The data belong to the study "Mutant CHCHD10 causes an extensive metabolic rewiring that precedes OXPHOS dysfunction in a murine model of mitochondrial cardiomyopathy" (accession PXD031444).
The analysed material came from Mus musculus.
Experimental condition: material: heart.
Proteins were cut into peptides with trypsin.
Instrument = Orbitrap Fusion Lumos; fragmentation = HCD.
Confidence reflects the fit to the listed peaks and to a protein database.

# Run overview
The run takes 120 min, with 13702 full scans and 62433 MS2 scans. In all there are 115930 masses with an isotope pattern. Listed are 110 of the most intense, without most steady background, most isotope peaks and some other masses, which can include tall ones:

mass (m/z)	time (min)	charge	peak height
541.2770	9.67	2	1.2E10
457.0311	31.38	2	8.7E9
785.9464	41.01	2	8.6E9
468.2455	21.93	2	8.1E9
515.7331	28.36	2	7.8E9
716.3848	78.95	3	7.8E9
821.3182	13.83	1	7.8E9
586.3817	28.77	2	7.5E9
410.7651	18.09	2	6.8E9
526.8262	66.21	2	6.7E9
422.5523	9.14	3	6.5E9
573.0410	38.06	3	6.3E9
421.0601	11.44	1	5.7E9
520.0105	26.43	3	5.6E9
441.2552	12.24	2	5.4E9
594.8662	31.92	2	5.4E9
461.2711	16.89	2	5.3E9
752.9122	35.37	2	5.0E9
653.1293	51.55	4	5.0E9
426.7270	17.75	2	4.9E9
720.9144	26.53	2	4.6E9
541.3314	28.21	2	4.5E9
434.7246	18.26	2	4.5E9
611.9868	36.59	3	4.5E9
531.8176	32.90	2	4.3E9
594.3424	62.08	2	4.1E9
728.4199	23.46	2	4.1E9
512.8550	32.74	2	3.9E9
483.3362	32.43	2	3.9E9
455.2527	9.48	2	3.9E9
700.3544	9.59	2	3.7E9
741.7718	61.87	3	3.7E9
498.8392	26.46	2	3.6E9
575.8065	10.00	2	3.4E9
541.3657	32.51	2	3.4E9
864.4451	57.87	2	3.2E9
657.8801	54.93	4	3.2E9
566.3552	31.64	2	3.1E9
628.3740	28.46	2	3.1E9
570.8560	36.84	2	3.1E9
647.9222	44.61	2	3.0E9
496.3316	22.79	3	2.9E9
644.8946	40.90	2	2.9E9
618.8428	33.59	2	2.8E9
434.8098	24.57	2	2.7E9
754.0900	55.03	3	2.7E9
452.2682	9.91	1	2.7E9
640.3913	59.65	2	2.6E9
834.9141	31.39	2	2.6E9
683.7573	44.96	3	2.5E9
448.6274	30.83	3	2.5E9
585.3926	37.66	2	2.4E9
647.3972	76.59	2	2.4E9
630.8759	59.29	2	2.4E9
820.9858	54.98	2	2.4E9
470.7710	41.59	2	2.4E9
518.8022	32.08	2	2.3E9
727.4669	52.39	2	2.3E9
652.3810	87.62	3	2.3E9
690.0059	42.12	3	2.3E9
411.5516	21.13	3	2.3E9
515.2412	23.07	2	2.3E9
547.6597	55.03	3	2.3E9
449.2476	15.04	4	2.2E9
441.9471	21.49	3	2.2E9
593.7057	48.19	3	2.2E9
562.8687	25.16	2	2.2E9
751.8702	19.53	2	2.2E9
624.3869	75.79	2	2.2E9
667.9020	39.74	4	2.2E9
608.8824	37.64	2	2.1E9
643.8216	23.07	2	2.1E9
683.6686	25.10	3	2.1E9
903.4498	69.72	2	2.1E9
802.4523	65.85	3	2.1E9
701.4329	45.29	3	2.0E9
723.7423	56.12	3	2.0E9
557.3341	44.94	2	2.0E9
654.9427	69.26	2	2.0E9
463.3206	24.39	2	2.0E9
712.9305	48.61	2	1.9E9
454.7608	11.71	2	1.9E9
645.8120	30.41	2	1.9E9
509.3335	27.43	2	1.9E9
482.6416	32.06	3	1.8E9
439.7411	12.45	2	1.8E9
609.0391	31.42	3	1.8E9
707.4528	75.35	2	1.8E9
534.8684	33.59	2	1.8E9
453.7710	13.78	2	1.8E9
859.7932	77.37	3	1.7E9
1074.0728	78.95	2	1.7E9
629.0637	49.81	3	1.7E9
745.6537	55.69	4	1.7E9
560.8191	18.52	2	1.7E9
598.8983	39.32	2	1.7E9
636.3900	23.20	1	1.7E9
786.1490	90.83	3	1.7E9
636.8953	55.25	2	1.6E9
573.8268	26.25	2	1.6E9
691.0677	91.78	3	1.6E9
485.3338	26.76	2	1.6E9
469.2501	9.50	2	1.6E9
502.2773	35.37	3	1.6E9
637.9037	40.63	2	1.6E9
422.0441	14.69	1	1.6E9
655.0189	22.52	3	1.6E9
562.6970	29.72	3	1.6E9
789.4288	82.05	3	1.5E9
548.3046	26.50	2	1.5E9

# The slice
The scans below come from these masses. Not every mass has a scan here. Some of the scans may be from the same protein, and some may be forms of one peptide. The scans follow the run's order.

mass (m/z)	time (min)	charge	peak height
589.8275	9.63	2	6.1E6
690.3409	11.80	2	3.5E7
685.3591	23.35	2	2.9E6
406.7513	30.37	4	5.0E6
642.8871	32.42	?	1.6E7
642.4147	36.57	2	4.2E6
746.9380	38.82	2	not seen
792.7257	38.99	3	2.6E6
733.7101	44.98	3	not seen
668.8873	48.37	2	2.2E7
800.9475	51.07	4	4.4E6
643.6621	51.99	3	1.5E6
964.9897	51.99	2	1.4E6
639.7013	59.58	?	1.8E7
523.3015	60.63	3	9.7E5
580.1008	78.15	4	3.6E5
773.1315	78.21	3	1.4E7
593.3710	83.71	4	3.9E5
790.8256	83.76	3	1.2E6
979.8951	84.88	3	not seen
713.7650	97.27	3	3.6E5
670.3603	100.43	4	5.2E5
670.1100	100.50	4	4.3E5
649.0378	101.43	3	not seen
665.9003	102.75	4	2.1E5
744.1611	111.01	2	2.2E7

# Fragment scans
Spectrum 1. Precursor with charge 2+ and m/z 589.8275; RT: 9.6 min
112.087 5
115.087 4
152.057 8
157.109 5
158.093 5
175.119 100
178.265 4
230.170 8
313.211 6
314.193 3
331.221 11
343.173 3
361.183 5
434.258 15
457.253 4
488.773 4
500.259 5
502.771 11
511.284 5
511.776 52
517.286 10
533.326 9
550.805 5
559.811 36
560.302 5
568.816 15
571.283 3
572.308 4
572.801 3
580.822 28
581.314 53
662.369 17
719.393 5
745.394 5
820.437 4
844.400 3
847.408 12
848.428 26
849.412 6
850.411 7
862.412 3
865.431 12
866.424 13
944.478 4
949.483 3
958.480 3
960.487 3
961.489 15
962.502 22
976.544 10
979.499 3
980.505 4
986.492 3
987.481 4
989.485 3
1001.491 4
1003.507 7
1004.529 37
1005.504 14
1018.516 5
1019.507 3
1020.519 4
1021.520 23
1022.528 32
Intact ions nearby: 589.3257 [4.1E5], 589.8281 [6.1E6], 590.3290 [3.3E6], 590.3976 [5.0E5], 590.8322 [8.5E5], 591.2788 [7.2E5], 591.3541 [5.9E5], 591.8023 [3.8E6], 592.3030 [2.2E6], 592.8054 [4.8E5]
First choice: [TMTpro]-EVEGERR
Certainty: 0.99
Protein: Isoform 2 of Tropomyosin alpha-3 chain (Tpm3, P21107-2) (or a close relative)
Labelled peaks:
175.119,y1
581.314,prec-NH3++
1004.529,b6
580.822,prec-H2O++
848.428,b5
662.369,b3
434.258,b1
502.771,b6++
331.221,y2
976.544,a6
517.286,y4
533.326,b2
313.211,y2-H2O
745.394,y6
719.393,b4
112.087,imm R-NH3
158.093,y1-NH3
500.259,y4-NH3
157.109,y1-H2O
820.437,a5
314.193,y2-NH3
343.173,int(GER)

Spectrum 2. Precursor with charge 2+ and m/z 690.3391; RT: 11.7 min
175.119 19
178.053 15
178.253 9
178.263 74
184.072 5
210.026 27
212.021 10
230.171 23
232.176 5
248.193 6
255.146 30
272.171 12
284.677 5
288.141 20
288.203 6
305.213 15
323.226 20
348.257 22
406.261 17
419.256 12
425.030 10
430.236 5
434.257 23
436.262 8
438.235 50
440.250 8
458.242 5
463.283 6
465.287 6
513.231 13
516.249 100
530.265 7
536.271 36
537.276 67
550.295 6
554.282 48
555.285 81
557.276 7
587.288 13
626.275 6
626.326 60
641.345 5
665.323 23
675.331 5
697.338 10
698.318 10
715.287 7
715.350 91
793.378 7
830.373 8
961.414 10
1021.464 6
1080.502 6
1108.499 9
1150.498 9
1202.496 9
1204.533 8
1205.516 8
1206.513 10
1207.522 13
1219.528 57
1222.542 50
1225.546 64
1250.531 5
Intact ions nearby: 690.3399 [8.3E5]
First choice: [TMTpro]-NMDQGGGGSPR
Certainty: 0.99
Protein: Ubiquitin carboxyl-terminal hydrolase 24 (Usp24, B1AY13)
Labelled peaks:
715.350,y8
255.146,y2-NH3
665.323,b3
175.119,y1
305.213,cleaved tag
587.288,y7
419.256,b1
272.171,y2
697.338,y8-H2O
698.318,y8-NH3
961.414,y10
1108.499,b9
830.373,y9
793.378,b4
530.265,y6
550.295,b2
1021.464,b8
1080.502,a9

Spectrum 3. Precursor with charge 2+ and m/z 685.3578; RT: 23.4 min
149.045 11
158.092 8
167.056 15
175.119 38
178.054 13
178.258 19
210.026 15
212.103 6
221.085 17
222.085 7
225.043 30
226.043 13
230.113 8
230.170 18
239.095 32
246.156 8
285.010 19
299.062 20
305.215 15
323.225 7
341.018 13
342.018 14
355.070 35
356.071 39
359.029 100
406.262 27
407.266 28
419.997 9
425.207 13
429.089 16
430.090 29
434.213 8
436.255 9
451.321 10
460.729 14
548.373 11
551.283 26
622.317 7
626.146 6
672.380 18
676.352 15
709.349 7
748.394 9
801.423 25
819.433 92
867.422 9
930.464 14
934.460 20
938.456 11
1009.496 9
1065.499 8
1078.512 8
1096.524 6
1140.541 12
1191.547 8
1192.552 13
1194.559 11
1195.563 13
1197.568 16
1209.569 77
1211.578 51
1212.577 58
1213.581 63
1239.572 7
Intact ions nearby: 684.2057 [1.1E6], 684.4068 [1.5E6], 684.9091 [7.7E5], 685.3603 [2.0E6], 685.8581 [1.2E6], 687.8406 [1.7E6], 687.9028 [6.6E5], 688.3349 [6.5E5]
First choice: [TMTpro]-MDASASAASVR
Certainty: 0.99
Protein: Aflatoxin B1 aldehyde reductase member 2 (Akr7a2, Q8CG76)
Labelled peaks:
819.433,y9
175.119,y1
551.283,b2
801.423,y9-H2O
934.460,y10
676.352,prec-H2O++
305.215,cleaved tag
938.456,b7
867.422,b6
748.394,y8
436.255,b1
1009.496,b8
1078.512,b9-H2O
230.113,int(ASA)
158.092,y1-NH3
709.349,b4
622.317,b3
212.103,int(ASA-H2O)
1096.524,b9

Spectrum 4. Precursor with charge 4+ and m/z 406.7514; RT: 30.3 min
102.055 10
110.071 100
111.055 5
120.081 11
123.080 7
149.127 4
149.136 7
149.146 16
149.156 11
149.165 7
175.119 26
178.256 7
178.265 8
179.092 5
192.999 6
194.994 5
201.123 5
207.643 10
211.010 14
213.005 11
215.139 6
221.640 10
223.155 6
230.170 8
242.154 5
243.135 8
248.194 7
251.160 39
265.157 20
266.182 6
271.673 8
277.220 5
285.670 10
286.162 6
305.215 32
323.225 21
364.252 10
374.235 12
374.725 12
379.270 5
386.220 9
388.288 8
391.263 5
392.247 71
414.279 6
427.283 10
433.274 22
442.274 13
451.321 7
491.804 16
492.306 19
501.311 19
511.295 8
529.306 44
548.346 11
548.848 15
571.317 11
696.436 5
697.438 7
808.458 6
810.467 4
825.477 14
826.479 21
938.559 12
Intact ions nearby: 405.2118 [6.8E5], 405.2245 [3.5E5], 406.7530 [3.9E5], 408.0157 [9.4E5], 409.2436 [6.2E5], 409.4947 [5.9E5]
First choice: [TMTpro]-SHIEVFK[TMTpro]R
Certainty: 0.98
Protein: Alpha-N-acetylgalactosaminidase (Naga, Q9QWR8)
Labelled peaks:
110.071,imm H
392.247,b1
529.306,b2
305.215,cleaved tag
175.119,y1
265.157,b2++
501.311,a2
492.306,y5++ isotope
491.804,y5++
548.848,y6++ isotope
548.346,y6++
120.081,imm F
102.055,imm E
364.252,a1
427.283,y4++
386.220,b4++
511.295,b2-H2O
243.135,int(IE)
215.139,int(IE-CO)

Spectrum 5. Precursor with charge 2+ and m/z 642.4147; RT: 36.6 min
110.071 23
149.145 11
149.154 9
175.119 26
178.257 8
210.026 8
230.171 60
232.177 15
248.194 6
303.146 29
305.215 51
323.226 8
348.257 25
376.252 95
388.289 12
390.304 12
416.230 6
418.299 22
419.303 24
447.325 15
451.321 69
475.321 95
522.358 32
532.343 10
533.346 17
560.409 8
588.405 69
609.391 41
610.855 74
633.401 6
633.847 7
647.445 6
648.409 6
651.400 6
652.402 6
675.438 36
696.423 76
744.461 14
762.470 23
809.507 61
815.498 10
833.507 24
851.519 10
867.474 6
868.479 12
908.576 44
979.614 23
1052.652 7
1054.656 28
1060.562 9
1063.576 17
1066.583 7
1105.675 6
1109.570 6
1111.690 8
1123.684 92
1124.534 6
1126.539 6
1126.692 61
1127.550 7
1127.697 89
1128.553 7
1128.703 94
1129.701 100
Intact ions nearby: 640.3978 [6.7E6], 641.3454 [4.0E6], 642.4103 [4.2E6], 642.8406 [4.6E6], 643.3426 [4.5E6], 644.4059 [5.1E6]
First choice: [TMTpro]-AVLSSAK[TMTpro]
Certainty: 0.99
Protein: Translation factor Guf1, mitochondrial (Guf1, Q8C3X4)
Labelled peaks:
475.321,b2
376.252,b1
696.423,y4
588.405,b3
451.321,y1
809.507,y5
305.215,cleaved tag
908.576,y6
609.391,y3
675.438,b4
522.358,y2
348.257,a1
833.507,b6
762.470,b5
447.325,a2
744.461,b5-H2O
815.498,b6-H2O
560.409,a3
647.445,a4

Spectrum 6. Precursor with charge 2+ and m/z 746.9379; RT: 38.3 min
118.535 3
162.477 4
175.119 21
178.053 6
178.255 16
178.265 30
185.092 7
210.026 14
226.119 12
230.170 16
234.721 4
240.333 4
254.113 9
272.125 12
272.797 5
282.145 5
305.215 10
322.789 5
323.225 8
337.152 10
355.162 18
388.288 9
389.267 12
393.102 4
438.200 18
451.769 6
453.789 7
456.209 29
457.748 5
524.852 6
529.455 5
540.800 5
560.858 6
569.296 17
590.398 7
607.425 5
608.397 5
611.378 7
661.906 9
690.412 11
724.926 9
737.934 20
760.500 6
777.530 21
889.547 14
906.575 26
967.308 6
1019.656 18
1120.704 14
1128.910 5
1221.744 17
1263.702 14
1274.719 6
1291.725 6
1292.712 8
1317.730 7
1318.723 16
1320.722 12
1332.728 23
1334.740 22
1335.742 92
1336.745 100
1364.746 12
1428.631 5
First choice: [Acetyl]-AGTTTIEAVK[TMTpro]R
Certainty: 0.99
Protein: Isoform 2 of Tropomyosin alpha-3 chain (Tpm3, P21107-2) (or a close relative)
Labelled peaks:
456.209,b5-H2O
906.575,y5
175.119,y1
777.530,y4
737.934,prec-H2O++
355.162,b4-H2O
1019.656,y6
1221.744,y8
569.296,b6-H2O
889.547,y5-NH3
1120.704,y7
272.125,b3
690.412,y10++
305.215,cleaved tag
661.906,y9++
254.113,b3-H2O
611.378,y8++
453.789,y5++
590.398,y2-NH3
760.500,y4-NH3
560.858,y7++
607.425,y2

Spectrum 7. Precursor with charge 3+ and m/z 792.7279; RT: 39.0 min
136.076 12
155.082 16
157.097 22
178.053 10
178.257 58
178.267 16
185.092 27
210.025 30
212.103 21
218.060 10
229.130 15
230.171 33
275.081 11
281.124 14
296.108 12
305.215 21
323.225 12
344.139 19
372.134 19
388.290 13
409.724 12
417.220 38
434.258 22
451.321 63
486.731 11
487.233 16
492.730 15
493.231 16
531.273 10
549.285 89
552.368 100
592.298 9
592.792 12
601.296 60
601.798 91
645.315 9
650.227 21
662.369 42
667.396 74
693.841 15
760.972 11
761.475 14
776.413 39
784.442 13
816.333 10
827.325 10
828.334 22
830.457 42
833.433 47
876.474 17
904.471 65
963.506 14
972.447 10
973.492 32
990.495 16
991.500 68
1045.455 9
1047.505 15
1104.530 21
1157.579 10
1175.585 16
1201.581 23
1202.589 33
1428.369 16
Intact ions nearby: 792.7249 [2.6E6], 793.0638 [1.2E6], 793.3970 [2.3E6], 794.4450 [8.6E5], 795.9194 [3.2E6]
First choice: [TMTpro]-EDLNGASPSPGGC[Carbamidomethyl]YDTK[TMTpro]
Certainty: 0.99
Protein: Phospholipase B-like 1 (Plbd1, Q8VCI0)
Labelled peaks:
552.368,y2
549.285,b2
667.396,y3
991.500,b7
904.471,b6
451.321,y1
601.296,y8++
833.433,b5
830.457,y4
662.369,b3
776.413,b4
1202.589,y8 isotope
973.492,b7-H2O
185.092,int(SP)
1201.581,y8
157.097,int(SP-CO)
434.258,b1
212.103,int(PGG)
1104.530,y7
305.215,cleaved tag
650.227,int(PGGC[Carbamidomethyl]YD)
372.134,int(PGGC[Carbamidomethyl])
876.474,a6
155.082,int(PG)
990.495,y5
1175.585,b9
487.233,y5-NH3++
1047.505,y6
963.506,a7
136.076,imm Y
275.081,int(GGC[Carbamidomethyl])
218.060,int(GC[Carbamidomethyl])
1157.579,b9-H2O
531.273,b2-H2O

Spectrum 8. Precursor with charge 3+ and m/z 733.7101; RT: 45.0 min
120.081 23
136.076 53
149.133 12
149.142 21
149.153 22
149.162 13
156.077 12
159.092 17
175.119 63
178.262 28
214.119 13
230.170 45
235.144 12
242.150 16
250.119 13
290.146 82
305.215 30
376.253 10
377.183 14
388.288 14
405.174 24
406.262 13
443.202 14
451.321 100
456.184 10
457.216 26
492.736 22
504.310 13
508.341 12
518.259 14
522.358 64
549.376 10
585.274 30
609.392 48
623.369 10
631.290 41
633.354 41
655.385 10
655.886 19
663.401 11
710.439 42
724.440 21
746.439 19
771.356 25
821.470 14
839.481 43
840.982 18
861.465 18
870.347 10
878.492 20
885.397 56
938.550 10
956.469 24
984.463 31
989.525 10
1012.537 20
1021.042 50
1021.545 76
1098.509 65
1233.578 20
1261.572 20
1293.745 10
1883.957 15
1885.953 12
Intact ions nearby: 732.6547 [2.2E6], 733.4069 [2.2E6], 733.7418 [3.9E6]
First choice: NRADQWNVNYVETSAK[TMTpro]
Certainty: 0.99
Protein: Ras-related protein Ral-A (Rala, P63321)
Labelled peaks:
451.321,y1
1098.509,b9
522.358,y2
885.397,b7
136.076,imm Y
609.392,y3
839.481,y5
710.439,y4
631.290,b10++
984.463,b8
305.215,cleaved tag
585.274,b5
457.216,b4
771.356,b6
956.469,y14-NH3++
492.736,b8++
1233.578,a10
1261.572,b10
159.092,imm W
821.470,y5-H2O
377.183,int(VNY)
443.202,b7++
214.119,int(NV)
938.550,y6

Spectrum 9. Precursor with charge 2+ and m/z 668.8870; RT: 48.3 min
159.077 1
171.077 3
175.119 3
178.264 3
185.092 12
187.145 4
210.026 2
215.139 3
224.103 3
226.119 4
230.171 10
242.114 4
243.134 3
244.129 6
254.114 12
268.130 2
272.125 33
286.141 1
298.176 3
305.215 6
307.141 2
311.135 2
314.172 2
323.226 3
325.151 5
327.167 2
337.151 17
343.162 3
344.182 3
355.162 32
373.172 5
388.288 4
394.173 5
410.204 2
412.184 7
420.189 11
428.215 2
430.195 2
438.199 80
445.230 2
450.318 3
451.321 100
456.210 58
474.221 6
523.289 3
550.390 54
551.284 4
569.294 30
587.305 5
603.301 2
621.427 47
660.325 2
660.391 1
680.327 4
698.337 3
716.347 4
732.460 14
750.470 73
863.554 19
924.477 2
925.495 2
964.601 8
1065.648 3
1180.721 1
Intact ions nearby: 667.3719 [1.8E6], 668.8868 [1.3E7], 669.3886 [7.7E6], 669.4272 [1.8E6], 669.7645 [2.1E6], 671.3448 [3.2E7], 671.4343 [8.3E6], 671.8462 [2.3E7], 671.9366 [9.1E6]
Against scan 6, the neutral mass is about 156.10 Da lighter. The peaks in common include scan 6's b3. Moved by the same mass: that scan's y2 to 451.321 (y1 here), y4 to 621.427 (y3 here), y5 to 750.470 (y4 here), y6 to 863.554 (y5 here), y7 to 964.601 (y6 here).
First choice: [Acetyl]-AGTTTIEAVK[TMTpro]
Certainty: 0.99
Protein: Isoform 2 of Tropomyosin alpha-3 chain (Tpm3, P21107-2) (or a close relative)
Labelled peaks:
451.321,y1
750.470,y4
456.210,b5-H2O
550.390,y2
621.427,y3
272.125,b3
355.162,b4-H2O
569.294,b6-H2O
863.554,y5
732.460,y4-H2O
254.114,b3-H2O
964.601,y6
474.221,b5
305.215,cleaved tag
244.129,a3
587.305,b6
373.172,b4
716.347,b7
187.145,int(TI-CO)
215.139,int(TI)
171.077,b2
243.134,int(IE)
344.182,int(TIE)
1065.648,y7
698.337,b7-H2O
314.172,int(IEA)
445.230,int(TTIE)
159.077,int(GT)

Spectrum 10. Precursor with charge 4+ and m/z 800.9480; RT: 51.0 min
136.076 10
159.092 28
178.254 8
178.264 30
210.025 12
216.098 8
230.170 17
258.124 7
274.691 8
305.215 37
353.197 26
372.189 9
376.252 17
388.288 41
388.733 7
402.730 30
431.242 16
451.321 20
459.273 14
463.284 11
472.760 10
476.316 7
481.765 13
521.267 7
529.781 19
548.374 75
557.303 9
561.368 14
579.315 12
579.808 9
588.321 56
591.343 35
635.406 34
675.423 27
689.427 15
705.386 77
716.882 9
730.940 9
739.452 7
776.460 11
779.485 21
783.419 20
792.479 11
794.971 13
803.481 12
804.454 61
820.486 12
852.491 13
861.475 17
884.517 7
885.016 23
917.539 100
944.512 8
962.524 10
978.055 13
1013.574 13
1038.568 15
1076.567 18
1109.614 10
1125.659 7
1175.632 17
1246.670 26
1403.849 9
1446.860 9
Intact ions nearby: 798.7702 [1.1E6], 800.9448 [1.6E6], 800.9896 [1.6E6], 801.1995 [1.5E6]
First choice: [TMTpro]-ASQNVGTNVAWYQQK[TMTpro]PGQSPK[TMTpro]
Certainty: 0.99
Protein: Immunoglobulin kappa variable 6-15 (Igkv6-15, A0A140T8M5)
Labelled peaks:
917.539,y6
705.386,b4
548.374,y2
804.454,b5
305.215,cleaved tag
591.343,b3
635.406,y3
159.092,imm W
675.423,y7++
1246.670,b10
885.016,y10++
451.321,y1
1076.567,b8
861.475,b6
376.252,b1
1175.632,b9
689.427,int(QQK[TMTpro])
561.368,int(QK[TMTpro])
459.273,y6++
978.055,y11++
852.491,int(YQQK[TMTpro])
1013.574,y12++
794.971,y9-NH3++
803.481,y9++
820.486,y5
776.460,a5
463.284,b2
962.524,b7
136.076,imm Y
372.189,int(NVGT)
730.940,y8-NH3++
944.512,b7-H2O
216.098,int(SQ)
274.691,y2++
739.452,y8++
258.124,int(AW)

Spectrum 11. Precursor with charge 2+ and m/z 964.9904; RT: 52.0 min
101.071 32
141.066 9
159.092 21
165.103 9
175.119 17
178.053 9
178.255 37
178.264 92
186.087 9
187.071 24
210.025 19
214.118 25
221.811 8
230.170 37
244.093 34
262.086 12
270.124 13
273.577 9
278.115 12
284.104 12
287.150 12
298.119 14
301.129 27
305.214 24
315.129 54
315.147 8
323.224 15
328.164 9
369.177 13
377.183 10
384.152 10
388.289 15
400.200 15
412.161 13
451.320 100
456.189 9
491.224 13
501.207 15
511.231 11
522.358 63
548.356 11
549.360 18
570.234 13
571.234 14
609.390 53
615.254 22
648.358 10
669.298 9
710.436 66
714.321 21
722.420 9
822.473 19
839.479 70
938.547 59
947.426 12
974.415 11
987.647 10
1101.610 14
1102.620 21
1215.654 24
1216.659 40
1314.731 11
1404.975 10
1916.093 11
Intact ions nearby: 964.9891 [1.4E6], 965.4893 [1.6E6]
Compared with scan 8, this peptide measures about 270.14 Da lighter. Shared peaks include that scan's y1, y2, y3, y4, y5 and y6. Moved by the same mass: scan 8's b4 to 187.071 (b2 here), b5 to 315.129 (b3 here), b6 to 501.207 (b4 here), b7 to 615.254 (b5 here), b8 to 714.321 (b6 here).
First choice: ADQWNVNYVETSAK[TMTpro]
Certainty: 0.99
Protein: Ras-related protein Ral-A (Rala, P63321)
Labelled peaks:
451.320,y1
839.479,y5
710.436,y4
522.358,y2
938.547,y6
315.129,b3
609.390,y3
244.093,int(DQ)
101.071,imm Q
301.129,int(WN)
214.118,int(NV)
305.214,cleaved tag
187.071,b2
1215.654,y8
615.254,b5
159.092,imm W
714.321,b6
501.207,b4
400.200,int(WNV)
1101.610,y7
491.224,int(NVNY)
287.150,int(QW-CO)
278.115,int(NY)
1314.731,y9
377.183,int(VNY)
328.164,int(NVN)
315.147,int(QW)

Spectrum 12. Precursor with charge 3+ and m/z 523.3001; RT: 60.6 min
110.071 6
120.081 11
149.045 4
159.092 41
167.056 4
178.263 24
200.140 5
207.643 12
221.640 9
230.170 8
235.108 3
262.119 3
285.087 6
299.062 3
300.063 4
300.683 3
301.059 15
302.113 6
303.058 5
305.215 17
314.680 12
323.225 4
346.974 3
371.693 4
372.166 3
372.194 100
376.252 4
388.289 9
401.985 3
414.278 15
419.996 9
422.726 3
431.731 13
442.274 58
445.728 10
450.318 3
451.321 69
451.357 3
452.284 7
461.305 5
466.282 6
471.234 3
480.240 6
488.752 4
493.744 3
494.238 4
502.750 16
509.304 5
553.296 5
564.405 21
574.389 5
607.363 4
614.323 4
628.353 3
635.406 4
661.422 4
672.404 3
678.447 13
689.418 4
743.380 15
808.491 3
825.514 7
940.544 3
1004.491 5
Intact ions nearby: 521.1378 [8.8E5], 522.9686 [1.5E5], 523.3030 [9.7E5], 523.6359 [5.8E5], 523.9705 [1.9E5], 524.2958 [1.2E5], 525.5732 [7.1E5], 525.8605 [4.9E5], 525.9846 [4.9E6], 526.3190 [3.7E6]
First choice: [TMTpro]-HWDFNIK[TMTpro]
Certainty: 0.99
Protein: Phospholipase B-like 1 (Plbd1, Q8VCI0)
Labelled peaks:
372.194,b3++
451.321,y1
442.274,b1
159.092,imm W
564.405,y2
305.215,cleaved tag
502.750,b5++
414.278,a1
743.380,b3
678.447,y3
314.680,b2++
120.081,imm F
445.728,b4++
221.640,b1++
825.514,y4
302.113,int(WD)
110.071,imm H
1004.491,b5
661.422,y3-NH3
494.238,b5-NH3++
493.744,b5-H2O++
808.491,y4-NH3
940.544,y5
628.353,b2
262.119,int(FN)

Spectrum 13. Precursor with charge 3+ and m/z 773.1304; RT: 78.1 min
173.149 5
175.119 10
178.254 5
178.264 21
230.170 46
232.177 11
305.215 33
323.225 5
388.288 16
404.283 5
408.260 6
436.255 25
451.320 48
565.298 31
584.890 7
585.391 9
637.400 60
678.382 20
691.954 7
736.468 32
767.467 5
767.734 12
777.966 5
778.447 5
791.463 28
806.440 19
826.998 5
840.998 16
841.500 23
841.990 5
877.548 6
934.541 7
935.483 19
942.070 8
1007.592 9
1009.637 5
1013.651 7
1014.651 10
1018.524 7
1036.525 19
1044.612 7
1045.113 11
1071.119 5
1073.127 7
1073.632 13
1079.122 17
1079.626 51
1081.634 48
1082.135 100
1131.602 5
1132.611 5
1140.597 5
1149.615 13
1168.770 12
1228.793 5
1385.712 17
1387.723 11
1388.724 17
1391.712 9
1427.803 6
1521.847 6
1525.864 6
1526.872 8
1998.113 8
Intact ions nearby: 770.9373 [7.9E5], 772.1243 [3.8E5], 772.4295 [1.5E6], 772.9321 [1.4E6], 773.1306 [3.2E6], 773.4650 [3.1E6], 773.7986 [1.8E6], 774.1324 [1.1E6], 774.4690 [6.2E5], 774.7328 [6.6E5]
First choice: [TMTpro]-MELQETIK[TMTpro]VWK[TMTpro]
Certainty: 0.99
Protein: NADH dehydrogenase [ubiquinone] 1 alpha subcomplex subunit 6 (Ndufa6, Q9CQZ5)
Labelled peaks:
637.400,y2
451.320,y1
305.215,cleaved tag
736.468,y3
565.298,b2
791.463,b8++
436.255,b1
841.500,b9++ isotope
678.382,b3
1036.525,b6
935.483,b5
806.440,b4
840.998,b9++
1149.615,b7
1168.770,y4
585.391,y4++ isotope
1018.524,b6-H2O
584.890,y4++
691.954,y6++
408.260,a1
1132.611,b7-H2O isotope
1131.602,b7-H2O
778.447,a4

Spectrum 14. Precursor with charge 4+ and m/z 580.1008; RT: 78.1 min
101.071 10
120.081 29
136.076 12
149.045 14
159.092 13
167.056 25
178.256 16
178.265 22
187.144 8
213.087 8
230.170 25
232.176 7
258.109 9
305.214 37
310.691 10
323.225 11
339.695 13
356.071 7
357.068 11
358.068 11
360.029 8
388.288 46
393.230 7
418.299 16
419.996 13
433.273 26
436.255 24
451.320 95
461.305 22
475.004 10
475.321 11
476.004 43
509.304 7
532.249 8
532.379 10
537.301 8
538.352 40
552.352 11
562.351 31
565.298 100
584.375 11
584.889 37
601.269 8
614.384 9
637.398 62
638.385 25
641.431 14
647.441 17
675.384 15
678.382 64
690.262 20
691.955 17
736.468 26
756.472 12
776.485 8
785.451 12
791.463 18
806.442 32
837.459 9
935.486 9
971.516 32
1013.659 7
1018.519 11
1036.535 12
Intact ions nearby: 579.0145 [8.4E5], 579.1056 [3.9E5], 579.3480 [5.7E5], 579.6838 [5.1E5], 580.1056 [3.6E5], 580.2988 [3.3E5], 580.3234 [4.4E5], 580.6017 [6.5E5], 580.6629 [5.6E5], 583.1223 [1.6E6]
Same neutral mass as scan 13, in a different charge state and at about the same time. Recurring here: scan 13's b5, b6, b8++, y1, y2, y3, y4++ and y6++.
First choice: [TMTpro]-MELQETIK[TMTpro]VWK[TMTpro]
Certainty: 0.99
Protein: NADH dehydrogenase [ubiquinone] 1 alpha subcomplex subunit 6 (Ndufa6, Q9CQZ5)
Labelled peaks:
565.298,b2
451.320,y1
678.382,b3
637.398,y2
305.214,cleaved tag
584.889,y4++
806.442,b4
736.468,y3
436.255,b1
791.463,b8++
647.441,int(TIK[TMTpro])
691.955,y6++
641.431,y5++
159.092,imm W
1036.535,b6
756.472,y7++
1018.519,b6-H2O
101.071,imm Q
532.379,int(K[TMTpro]V)
310.691,y2-NH3++
935.486,b5
258.109,int(QE)
537.301,a2
776.485,int(ETIK[TMTpro])

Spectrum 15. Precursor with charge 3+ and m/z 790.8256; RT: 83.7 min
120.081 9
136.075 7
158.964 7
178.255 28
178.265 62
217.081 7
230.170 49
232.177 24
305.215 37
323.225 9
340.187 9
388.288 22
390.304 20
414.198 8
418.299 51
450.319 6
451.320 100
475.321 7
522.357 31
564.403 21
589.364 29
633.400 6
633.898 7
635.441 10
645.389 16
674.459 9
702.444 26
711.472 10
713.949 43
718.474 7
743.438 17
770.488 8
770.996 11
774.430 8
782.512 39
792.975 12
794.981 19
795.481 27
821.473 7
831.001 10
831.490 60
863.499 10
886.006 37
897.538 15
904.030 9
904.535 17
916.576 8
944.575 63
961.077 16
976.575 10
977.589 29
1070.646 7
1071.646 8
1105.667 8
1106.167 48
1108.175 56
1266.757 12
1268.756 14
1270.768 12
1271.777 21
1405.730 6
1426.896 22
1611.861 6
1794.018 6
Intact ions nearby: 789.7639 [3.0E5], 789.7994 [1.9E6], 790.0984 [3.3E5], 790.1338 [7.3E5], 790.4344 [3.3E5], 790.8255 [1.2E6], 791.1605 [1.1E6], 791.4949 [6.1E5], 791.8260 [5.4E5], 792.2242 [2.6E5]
First choice: [TMTpro]-IGNIEIPK[TMTpro]DAFIK[TMTpro]
Certainty: 0.99
Protein: Translation factor Guf1, mitochondrial (Guf1, Q8C3X4)
Labelled peaks:
451.320,y1
944.575,b6
831.490,b5
418.299,b1
713.949,y7++
782.512,y4
305.215,cleaved tag
589.364,b3
795.481,b9++ isotope
702.444,b4
1426.896,y7
564.403,y2
390.304,a1
794.981,b9++
904.535,b11++ isotope
645.389,int(PK[TMTpro]D)
897.538,y5
770.996,y8++ isotope
711.472,y3
863.499,int(PK[TMTpro]DAF)
976.575,int(PK[TMTpro]DAFI)
904.030,b11++
120.081,imm F
340.187,int(EIP)
770.488,y8++
414.198,int(GNIE)
916.576,a6
475.321,b2

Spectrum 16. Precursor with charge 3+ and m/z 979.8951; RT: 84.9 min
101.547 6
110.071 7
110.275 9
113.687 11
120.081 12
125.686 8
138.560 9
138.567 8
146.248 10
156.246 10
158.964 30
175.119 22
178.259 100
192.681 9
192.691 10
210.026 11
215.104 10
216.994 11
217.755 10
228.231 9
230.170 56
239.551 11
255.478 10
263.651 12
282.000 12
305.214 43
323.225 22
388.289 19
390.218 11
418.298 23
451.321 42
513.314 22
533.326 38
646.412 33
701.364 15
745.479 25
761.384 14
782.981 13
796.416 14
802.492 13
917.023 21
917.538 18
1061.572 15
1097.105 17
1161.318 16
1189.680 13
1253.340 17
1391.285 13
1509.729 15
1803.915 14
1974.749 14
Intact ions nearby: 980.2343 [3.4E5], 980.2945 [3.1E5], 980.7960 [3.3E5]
First choice: [TMTpro]-LDLVGSSQPIK[TMTpro]ESNSLFPAGIR picked at isotope +1
Certainty: 0.70
Runners-up: [TMTpro]-LDLVGSSQ[Deamidated]PIK[TMTpro]ESNSLFPAGIR (0.15)
Either deamidation, or the instrument picked a heavier isotope.
Protein: Ubiquitin carboxyl-terminal hydrolase 24 (Usp24, B1AY13)
Labelled peaks (top candidate):
305.214,cleaved tag
533.326,b2
646.412,b3
745.479,b4
418.298,b1
175.119,y1
513.314,y5
917.023,y14++
1061.572,y10
802.492,b5
120.081,imm F

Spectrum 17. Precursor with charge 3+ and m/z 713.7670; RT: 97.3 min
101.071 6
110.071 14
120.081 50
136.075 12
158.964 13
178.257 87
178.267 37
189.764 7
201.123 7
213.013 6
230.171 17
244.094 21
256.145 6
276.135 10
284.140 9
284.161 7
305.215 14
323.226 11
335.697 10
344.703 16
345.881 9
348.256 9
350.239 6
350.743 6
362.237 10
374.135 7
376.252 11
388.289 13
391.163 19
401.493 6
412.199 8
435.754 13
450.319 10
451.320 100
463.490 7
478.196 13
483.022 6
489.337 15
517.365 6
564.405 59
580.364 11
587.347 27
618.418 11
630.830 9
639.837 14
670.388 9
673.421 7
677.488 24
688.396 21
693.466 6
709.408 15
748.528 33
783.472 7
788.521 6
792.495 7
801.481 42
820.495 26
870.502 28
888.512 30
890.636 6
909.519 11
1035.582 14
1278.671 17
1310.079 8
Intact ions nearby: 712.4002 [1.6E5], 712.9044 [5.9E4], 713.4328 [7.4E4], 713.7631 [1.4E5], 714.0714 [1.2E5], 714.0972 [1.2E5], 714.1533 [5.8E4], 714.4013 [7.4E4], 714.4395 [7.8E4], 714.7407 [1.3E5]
First choice: [TMTpro]-GPQTLSFQDIALLK[TMTpro]
Certainty: 0.90
Protein: ATP-dependent RNA helicase DHX29 (Dhx29, Q6PGC1)
Labelled peaks:
451.320,y1
564.405,y2
120.081,imm F
801.481,b5
748.528,y4
888.512,b6
870.502,b6-H2O
587.347,b3
677.488,y3
244.094,int(QD)
688.396,b4
391.163,int(FQD)
1278.671,b9
305.215,cleaved tag
1035.582,b7
478.196,int(SFQD)
362.237,b1
276.135,int(FQ)
670.388,b4-H2O
201.123,int(LS)
783.472,b5-H2O
101.071,imm Q

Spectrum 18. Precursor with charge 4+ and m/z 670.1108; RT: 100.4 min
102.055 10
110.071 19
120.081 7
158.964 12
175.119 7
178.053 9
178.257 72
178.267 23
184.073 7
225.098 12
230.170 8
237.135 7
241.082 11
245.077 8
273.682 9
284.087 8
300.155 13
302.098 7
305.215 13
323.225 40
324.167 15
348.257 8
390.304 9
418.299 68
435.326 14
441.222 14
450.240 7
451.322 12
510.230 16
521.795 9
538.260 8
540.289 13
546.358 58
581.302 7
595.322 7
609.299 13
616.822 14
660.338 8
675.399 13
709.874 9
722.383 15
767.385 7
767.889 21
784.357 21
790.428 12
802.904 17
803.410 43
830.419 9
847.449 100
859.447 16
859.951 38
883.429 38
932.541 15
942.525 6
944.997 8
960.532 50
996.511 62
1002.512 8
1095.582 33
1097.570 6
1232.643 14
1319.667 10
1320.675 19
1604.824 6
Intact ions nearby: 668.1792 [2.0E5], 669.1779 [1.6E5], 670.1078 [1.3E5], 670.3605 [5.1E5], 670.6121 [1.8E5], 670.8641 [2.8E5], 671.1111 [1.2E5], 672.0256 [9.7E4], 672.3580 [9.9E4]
First choice: [TMTpro]-LQEDGLLADVSHVIVDEVHER
Certainty: 0.99
Protein: ATP-dependent RNA helicase DHX29 (Dhx29, Q6PGC1)
Labelled peaks:
847.449,b5
418.299,b1
996.511,y8
546.358,b2
960.532,b6
883.429,y7
1095.582,y9
784.357,y6
110.071,imm H
802.904,y14++
859.447,y15++
932.541,a6
324.167,int(VSH)
441.222,y3
616.822,y10++
1232.643,y10
675.399,b3
305.215,cleaved tag
540.289,y4
300.155,int(LAD)
790.428,b4
225.098,int(SH)
1319.667,y11
102.055,imm E
390.304,a1
709.874,y12++
830.419,b5-NH3
660.338,y11++
245.077,int(ED)
284.087,int(EDG-H2O)
302.098,int(EDG)
237.135,int(HV)
175.119,y1
767.385,y13++
942.525,b6-H2O

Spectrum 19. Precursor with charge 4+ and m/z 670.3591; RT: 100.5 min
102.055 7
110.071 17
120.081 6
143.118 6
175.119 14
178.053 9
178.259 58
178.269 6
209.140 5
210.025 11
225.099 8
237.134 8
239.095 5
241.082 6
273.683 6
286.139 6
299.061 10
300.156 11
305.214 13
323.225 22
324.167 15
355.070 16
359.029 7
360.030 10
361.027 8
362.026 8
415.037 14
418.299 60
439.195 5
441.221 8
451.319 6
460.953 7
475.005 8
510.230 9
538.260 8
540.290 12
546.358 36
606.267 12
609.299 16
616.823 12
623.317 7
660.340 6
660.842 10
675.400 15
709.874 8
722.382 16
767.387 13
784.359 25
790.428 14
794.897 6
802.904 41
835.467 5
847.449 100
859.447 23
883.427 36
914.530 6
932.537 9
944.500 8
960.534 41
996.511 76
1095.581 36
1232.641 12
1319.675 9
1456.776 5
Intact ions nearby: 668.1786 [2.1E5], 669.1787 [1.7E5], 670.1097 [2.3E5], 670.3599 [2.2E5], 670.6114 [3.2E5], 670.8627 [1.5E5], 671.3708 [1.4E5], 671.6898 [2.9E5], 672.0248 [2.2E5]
First choice: [TMTpro]-LQEDGLLADVSHVIVDEVHER picked at isotope +1
Certainty: 0.99
Protein: ATP-dependent RNA helicase DHX29 (Dhx29, Q6PGC1)
Labelled peaks:
847.449,b5
996.511,y8
418.299,b1
960.534,b6
802.904,y14++
883.427,y7
1095.581,y9
546.358,b2
784.359,y6
859.447,y15++
110.071,imm H
324.167,int(VSH)
675.400,b3
790.428,b4
175.119,y1
767.387,y13++
305.214,cleaved tag
616.823,y10++
1232.641,y10
540.290,y4
300.156,int(LAD)
660.842,y11++ isotope
1319.675,y11
932.537,a6
709.874,y12++
225.099,int(SH)
441.221,y3
944.500,y17++
237.134,int(HV)
102.055,imm E
660.340,y11++
286.139,int(DGL)
439.195,int(DVSH)
209.140,int(HV-CO)

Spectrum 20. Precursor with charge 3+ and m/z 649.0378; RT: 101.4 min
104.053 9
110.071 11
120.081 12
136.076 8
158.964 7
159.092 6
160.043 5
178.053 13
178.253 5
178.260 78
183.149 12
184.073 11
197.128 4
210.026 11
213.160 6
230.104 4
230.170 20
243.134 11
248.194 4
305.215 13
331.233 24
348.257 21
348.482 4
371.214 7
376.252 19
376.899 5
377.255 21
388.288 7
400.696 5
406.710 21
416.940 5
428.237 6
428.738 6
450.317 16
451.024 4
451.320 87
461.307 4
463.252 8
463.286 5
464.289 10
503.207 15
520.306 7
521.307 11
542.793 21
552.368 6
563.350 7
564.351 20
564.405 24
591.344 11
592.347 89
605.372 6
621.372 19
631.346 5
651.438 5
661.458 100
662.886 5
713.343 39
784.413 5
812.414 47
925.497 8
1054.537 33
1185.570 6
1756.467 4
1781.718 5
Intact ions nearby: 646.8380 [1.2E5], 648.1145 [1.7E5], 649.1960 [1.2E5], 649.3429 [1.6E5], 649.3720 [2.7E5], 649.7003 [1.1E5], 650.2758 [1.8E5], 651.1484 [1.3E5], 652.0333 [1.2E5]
First choice: no confident match

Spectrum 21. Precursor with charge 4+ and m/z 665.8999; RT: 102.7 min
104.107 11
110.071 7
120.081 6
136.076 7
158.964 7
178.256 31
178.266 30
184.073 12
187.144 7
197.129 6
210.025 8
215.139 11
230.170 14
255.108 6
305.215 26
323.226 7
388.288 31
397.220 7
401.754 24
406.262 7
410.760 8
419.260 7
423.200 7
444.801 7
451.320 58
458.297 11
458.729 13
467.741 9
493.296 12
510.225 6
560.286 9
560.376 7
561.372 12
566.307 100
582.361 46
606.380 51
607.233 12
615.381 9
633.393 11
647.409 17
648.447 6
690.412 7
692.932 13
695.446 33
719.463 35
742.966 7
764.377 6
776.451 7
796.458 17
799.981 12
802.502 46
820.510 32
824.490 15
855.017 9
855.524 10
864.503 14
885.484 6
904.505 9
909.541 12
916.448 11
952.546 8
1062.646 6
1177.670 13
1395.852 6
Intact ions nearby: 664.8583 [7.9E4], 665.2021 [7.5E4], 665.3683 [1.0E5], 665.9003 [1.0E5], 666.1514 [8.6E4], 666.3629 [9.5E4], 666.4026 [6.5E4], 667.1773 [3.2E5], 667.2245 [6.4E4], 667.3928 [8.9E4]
First choice: [TMTpro]-TSLLTLEDVK[TMTpro]QELMK[TMTpro]
Certainty: 0.99
Protein: ATP-dependent RNA helicase DHX29 (Dhx29, Q6PGC1)
Labelled peaks:
451.320,y1
606.380,b3
582.361,y2
802.502,b5-H2O
719.463,b4
695.446,y3
820.510,b5
305.215,cleaved tag
647.409,int(DVK[TMTpro])
824.490,y4
864.503,y9++
692.932,y6++
1177.670,b8
493.296,b2
799.981,y8++
561.372,int(K[TMTpro]Q)
215.139,int(LT)
855.524,b10++ isotope
855.017,b10++
952.546,y5
690.412,int(K[TMTpro]QE)
187.144,int(LT-CO)
406.262,b1
776.451,int(EDVK[TMTpro])
1062.646,b7
197.129,int(LT-H2O)

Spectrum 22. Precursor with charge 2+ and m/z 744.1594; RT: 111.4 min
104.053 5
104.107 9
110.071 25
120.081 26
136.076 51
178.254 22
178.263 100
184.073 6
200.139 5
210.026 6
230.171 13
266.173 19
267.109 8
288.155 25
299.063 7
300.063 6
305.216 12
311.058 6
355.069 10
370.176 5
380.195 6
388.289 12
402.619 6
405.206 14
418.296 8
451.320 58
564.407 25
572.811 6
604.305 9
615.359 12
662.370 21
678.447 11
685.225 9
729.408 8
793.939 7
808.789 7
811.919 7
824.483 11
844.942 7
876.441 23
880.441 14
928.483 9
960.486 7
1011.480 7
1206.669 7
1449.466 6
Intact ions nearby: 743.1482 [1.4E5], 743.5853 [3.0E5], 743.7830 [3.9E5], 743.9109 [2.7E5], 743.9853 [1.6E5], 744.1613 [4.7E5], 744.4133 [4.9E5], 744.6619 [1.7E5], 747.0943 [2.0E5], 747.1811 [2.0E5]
First choice: unidentified

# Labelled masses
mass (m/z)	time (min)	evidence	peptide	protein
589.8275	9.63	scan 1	[TMTpro]-EVEGERR	Tpm3 (or a close relative)
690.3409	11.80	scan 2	[TMTpro]-NMDQGGGGSPR	Usp24
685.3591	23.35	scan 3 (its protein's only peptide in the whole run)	[TMTpro]-MDASASAASVR	Akr7a2 (rests on one peptide)
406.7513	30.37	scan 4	[TMTpro]-SHIEVFK[TMTpro]R	Naga
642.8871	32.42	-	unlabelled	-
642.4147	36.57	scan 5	[TMTpro]-AVLSSAK[TMTpro]	Guf1
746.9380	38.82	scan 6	[Acetyl]-AGTTTIEAVK[TMTpro]R	Tpm3 (or a close relative)
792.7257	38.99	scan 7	[TMTpro]-EDLNGASPSPGGC[Carbamidomethyl]YDTK[TMTpro]	Plbd1
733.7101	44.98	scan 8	NRADQWNVNYVETSAK[TMTpro]	Rala
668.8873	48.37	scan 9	[Acetyl]-AGTTTIEAVK[TMTpro]	Tpm3 (or a close relative)
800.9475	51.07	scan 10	[TMTpro]-ASQNVGTNVAWYQQK[TMTpro]PGQSPK[TMTpro]	Igkv6-15
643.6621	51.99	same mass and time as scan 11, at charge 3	ADQWNVNYVETSAK[TMTpro]	Rala
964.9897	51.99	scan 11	ADQWNVNYVETSAK[TMTpro]	Rala
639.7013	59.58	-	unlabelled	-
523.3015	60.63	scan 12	[TMTpro]-HWDFNIK[TMTpro]	Plbd1
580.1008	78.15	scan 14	[TMTpro]-MELQETIK[TMTpro]VWK[TMTpro]	Ndufa6
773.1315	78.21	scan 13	[TMTpro]-MELQETIK[TMTpro]VWK[TMTpro]	Ndufa6
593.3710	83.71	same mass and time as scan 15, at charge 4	[TMTpro]-IGNIEIPK[TMTpro]DAFIK[TMTpro]	Guf1
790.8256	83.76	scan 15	[TMTpro]-IGNIEIPK[TMTpro]DAFIK[TMTpro]	Guf1
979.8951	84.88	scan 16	[TMTpro]-LDLVGSSQPIK[TMTpro]ESNSLFPAGIR picked at isotope +1 (uncertain)	Usp24
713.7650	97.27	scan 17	[TMTpro]-GPQTLSFQDIALLK[TMTpro]	Dhx29
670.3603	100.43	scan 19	[TMTpro]-LQEDGLLADVSHVIVDEVHER picked at isotope +1	Dhx29
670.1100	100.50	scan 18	[TMTpro]-LQEDGLLADVSHVIVDEVHER	Dhx29
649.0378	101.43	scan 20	unlabelled	-
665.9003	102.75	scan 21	[TMTpro]-TSLLTLEDVK[TMTpro]QELMK[TMTpro]	Dhx29
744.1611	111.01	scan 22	unlabelled	-

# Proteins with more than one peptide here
- Scans 1, 6 and 9: 3 peptides of Isoform 2 of Tropomyosin alpha-3 chain (Tpm3, P21107-2). These scans cover residues 2-12 and 34-40 of its 248 residues. Each could also come from a close relative.
- Scans 2 and 16: 2 peptides of Ubiquitin carboxyl-terminal hydrolase 24 (Usp24, B1AY13). These scans cover residues 1343-1364 and 1932-1942 of its 2617 residues.
- Scans 5 and 15: 2 peptides of Translation factor Guf1, mitochondrial (Guf1, Q8C3X4). These scans cover residues 418-424 and 631-643 of its 651 residues.
- Scans 7 and 12: 2 peptides of Phospholipase B-like 1 (Plbd1, Q8VCI0). These scans cover residues 261-267 and 478-494 of its 550 residues.
- Scans 8 and 11: 2 peptides of Ras-related protein Ral-A (Rala, P63321). These scans cover residues 144-159 of its 206 residues.
- Scans 17, 18, 19 and 21: 3 peptides of ATP-dependent RNA helicase DHX29 (Dhx29, Q6PGC1). These scans cover residues 686-706, 1168-1182 and 1200-1213 of its 1365 residues.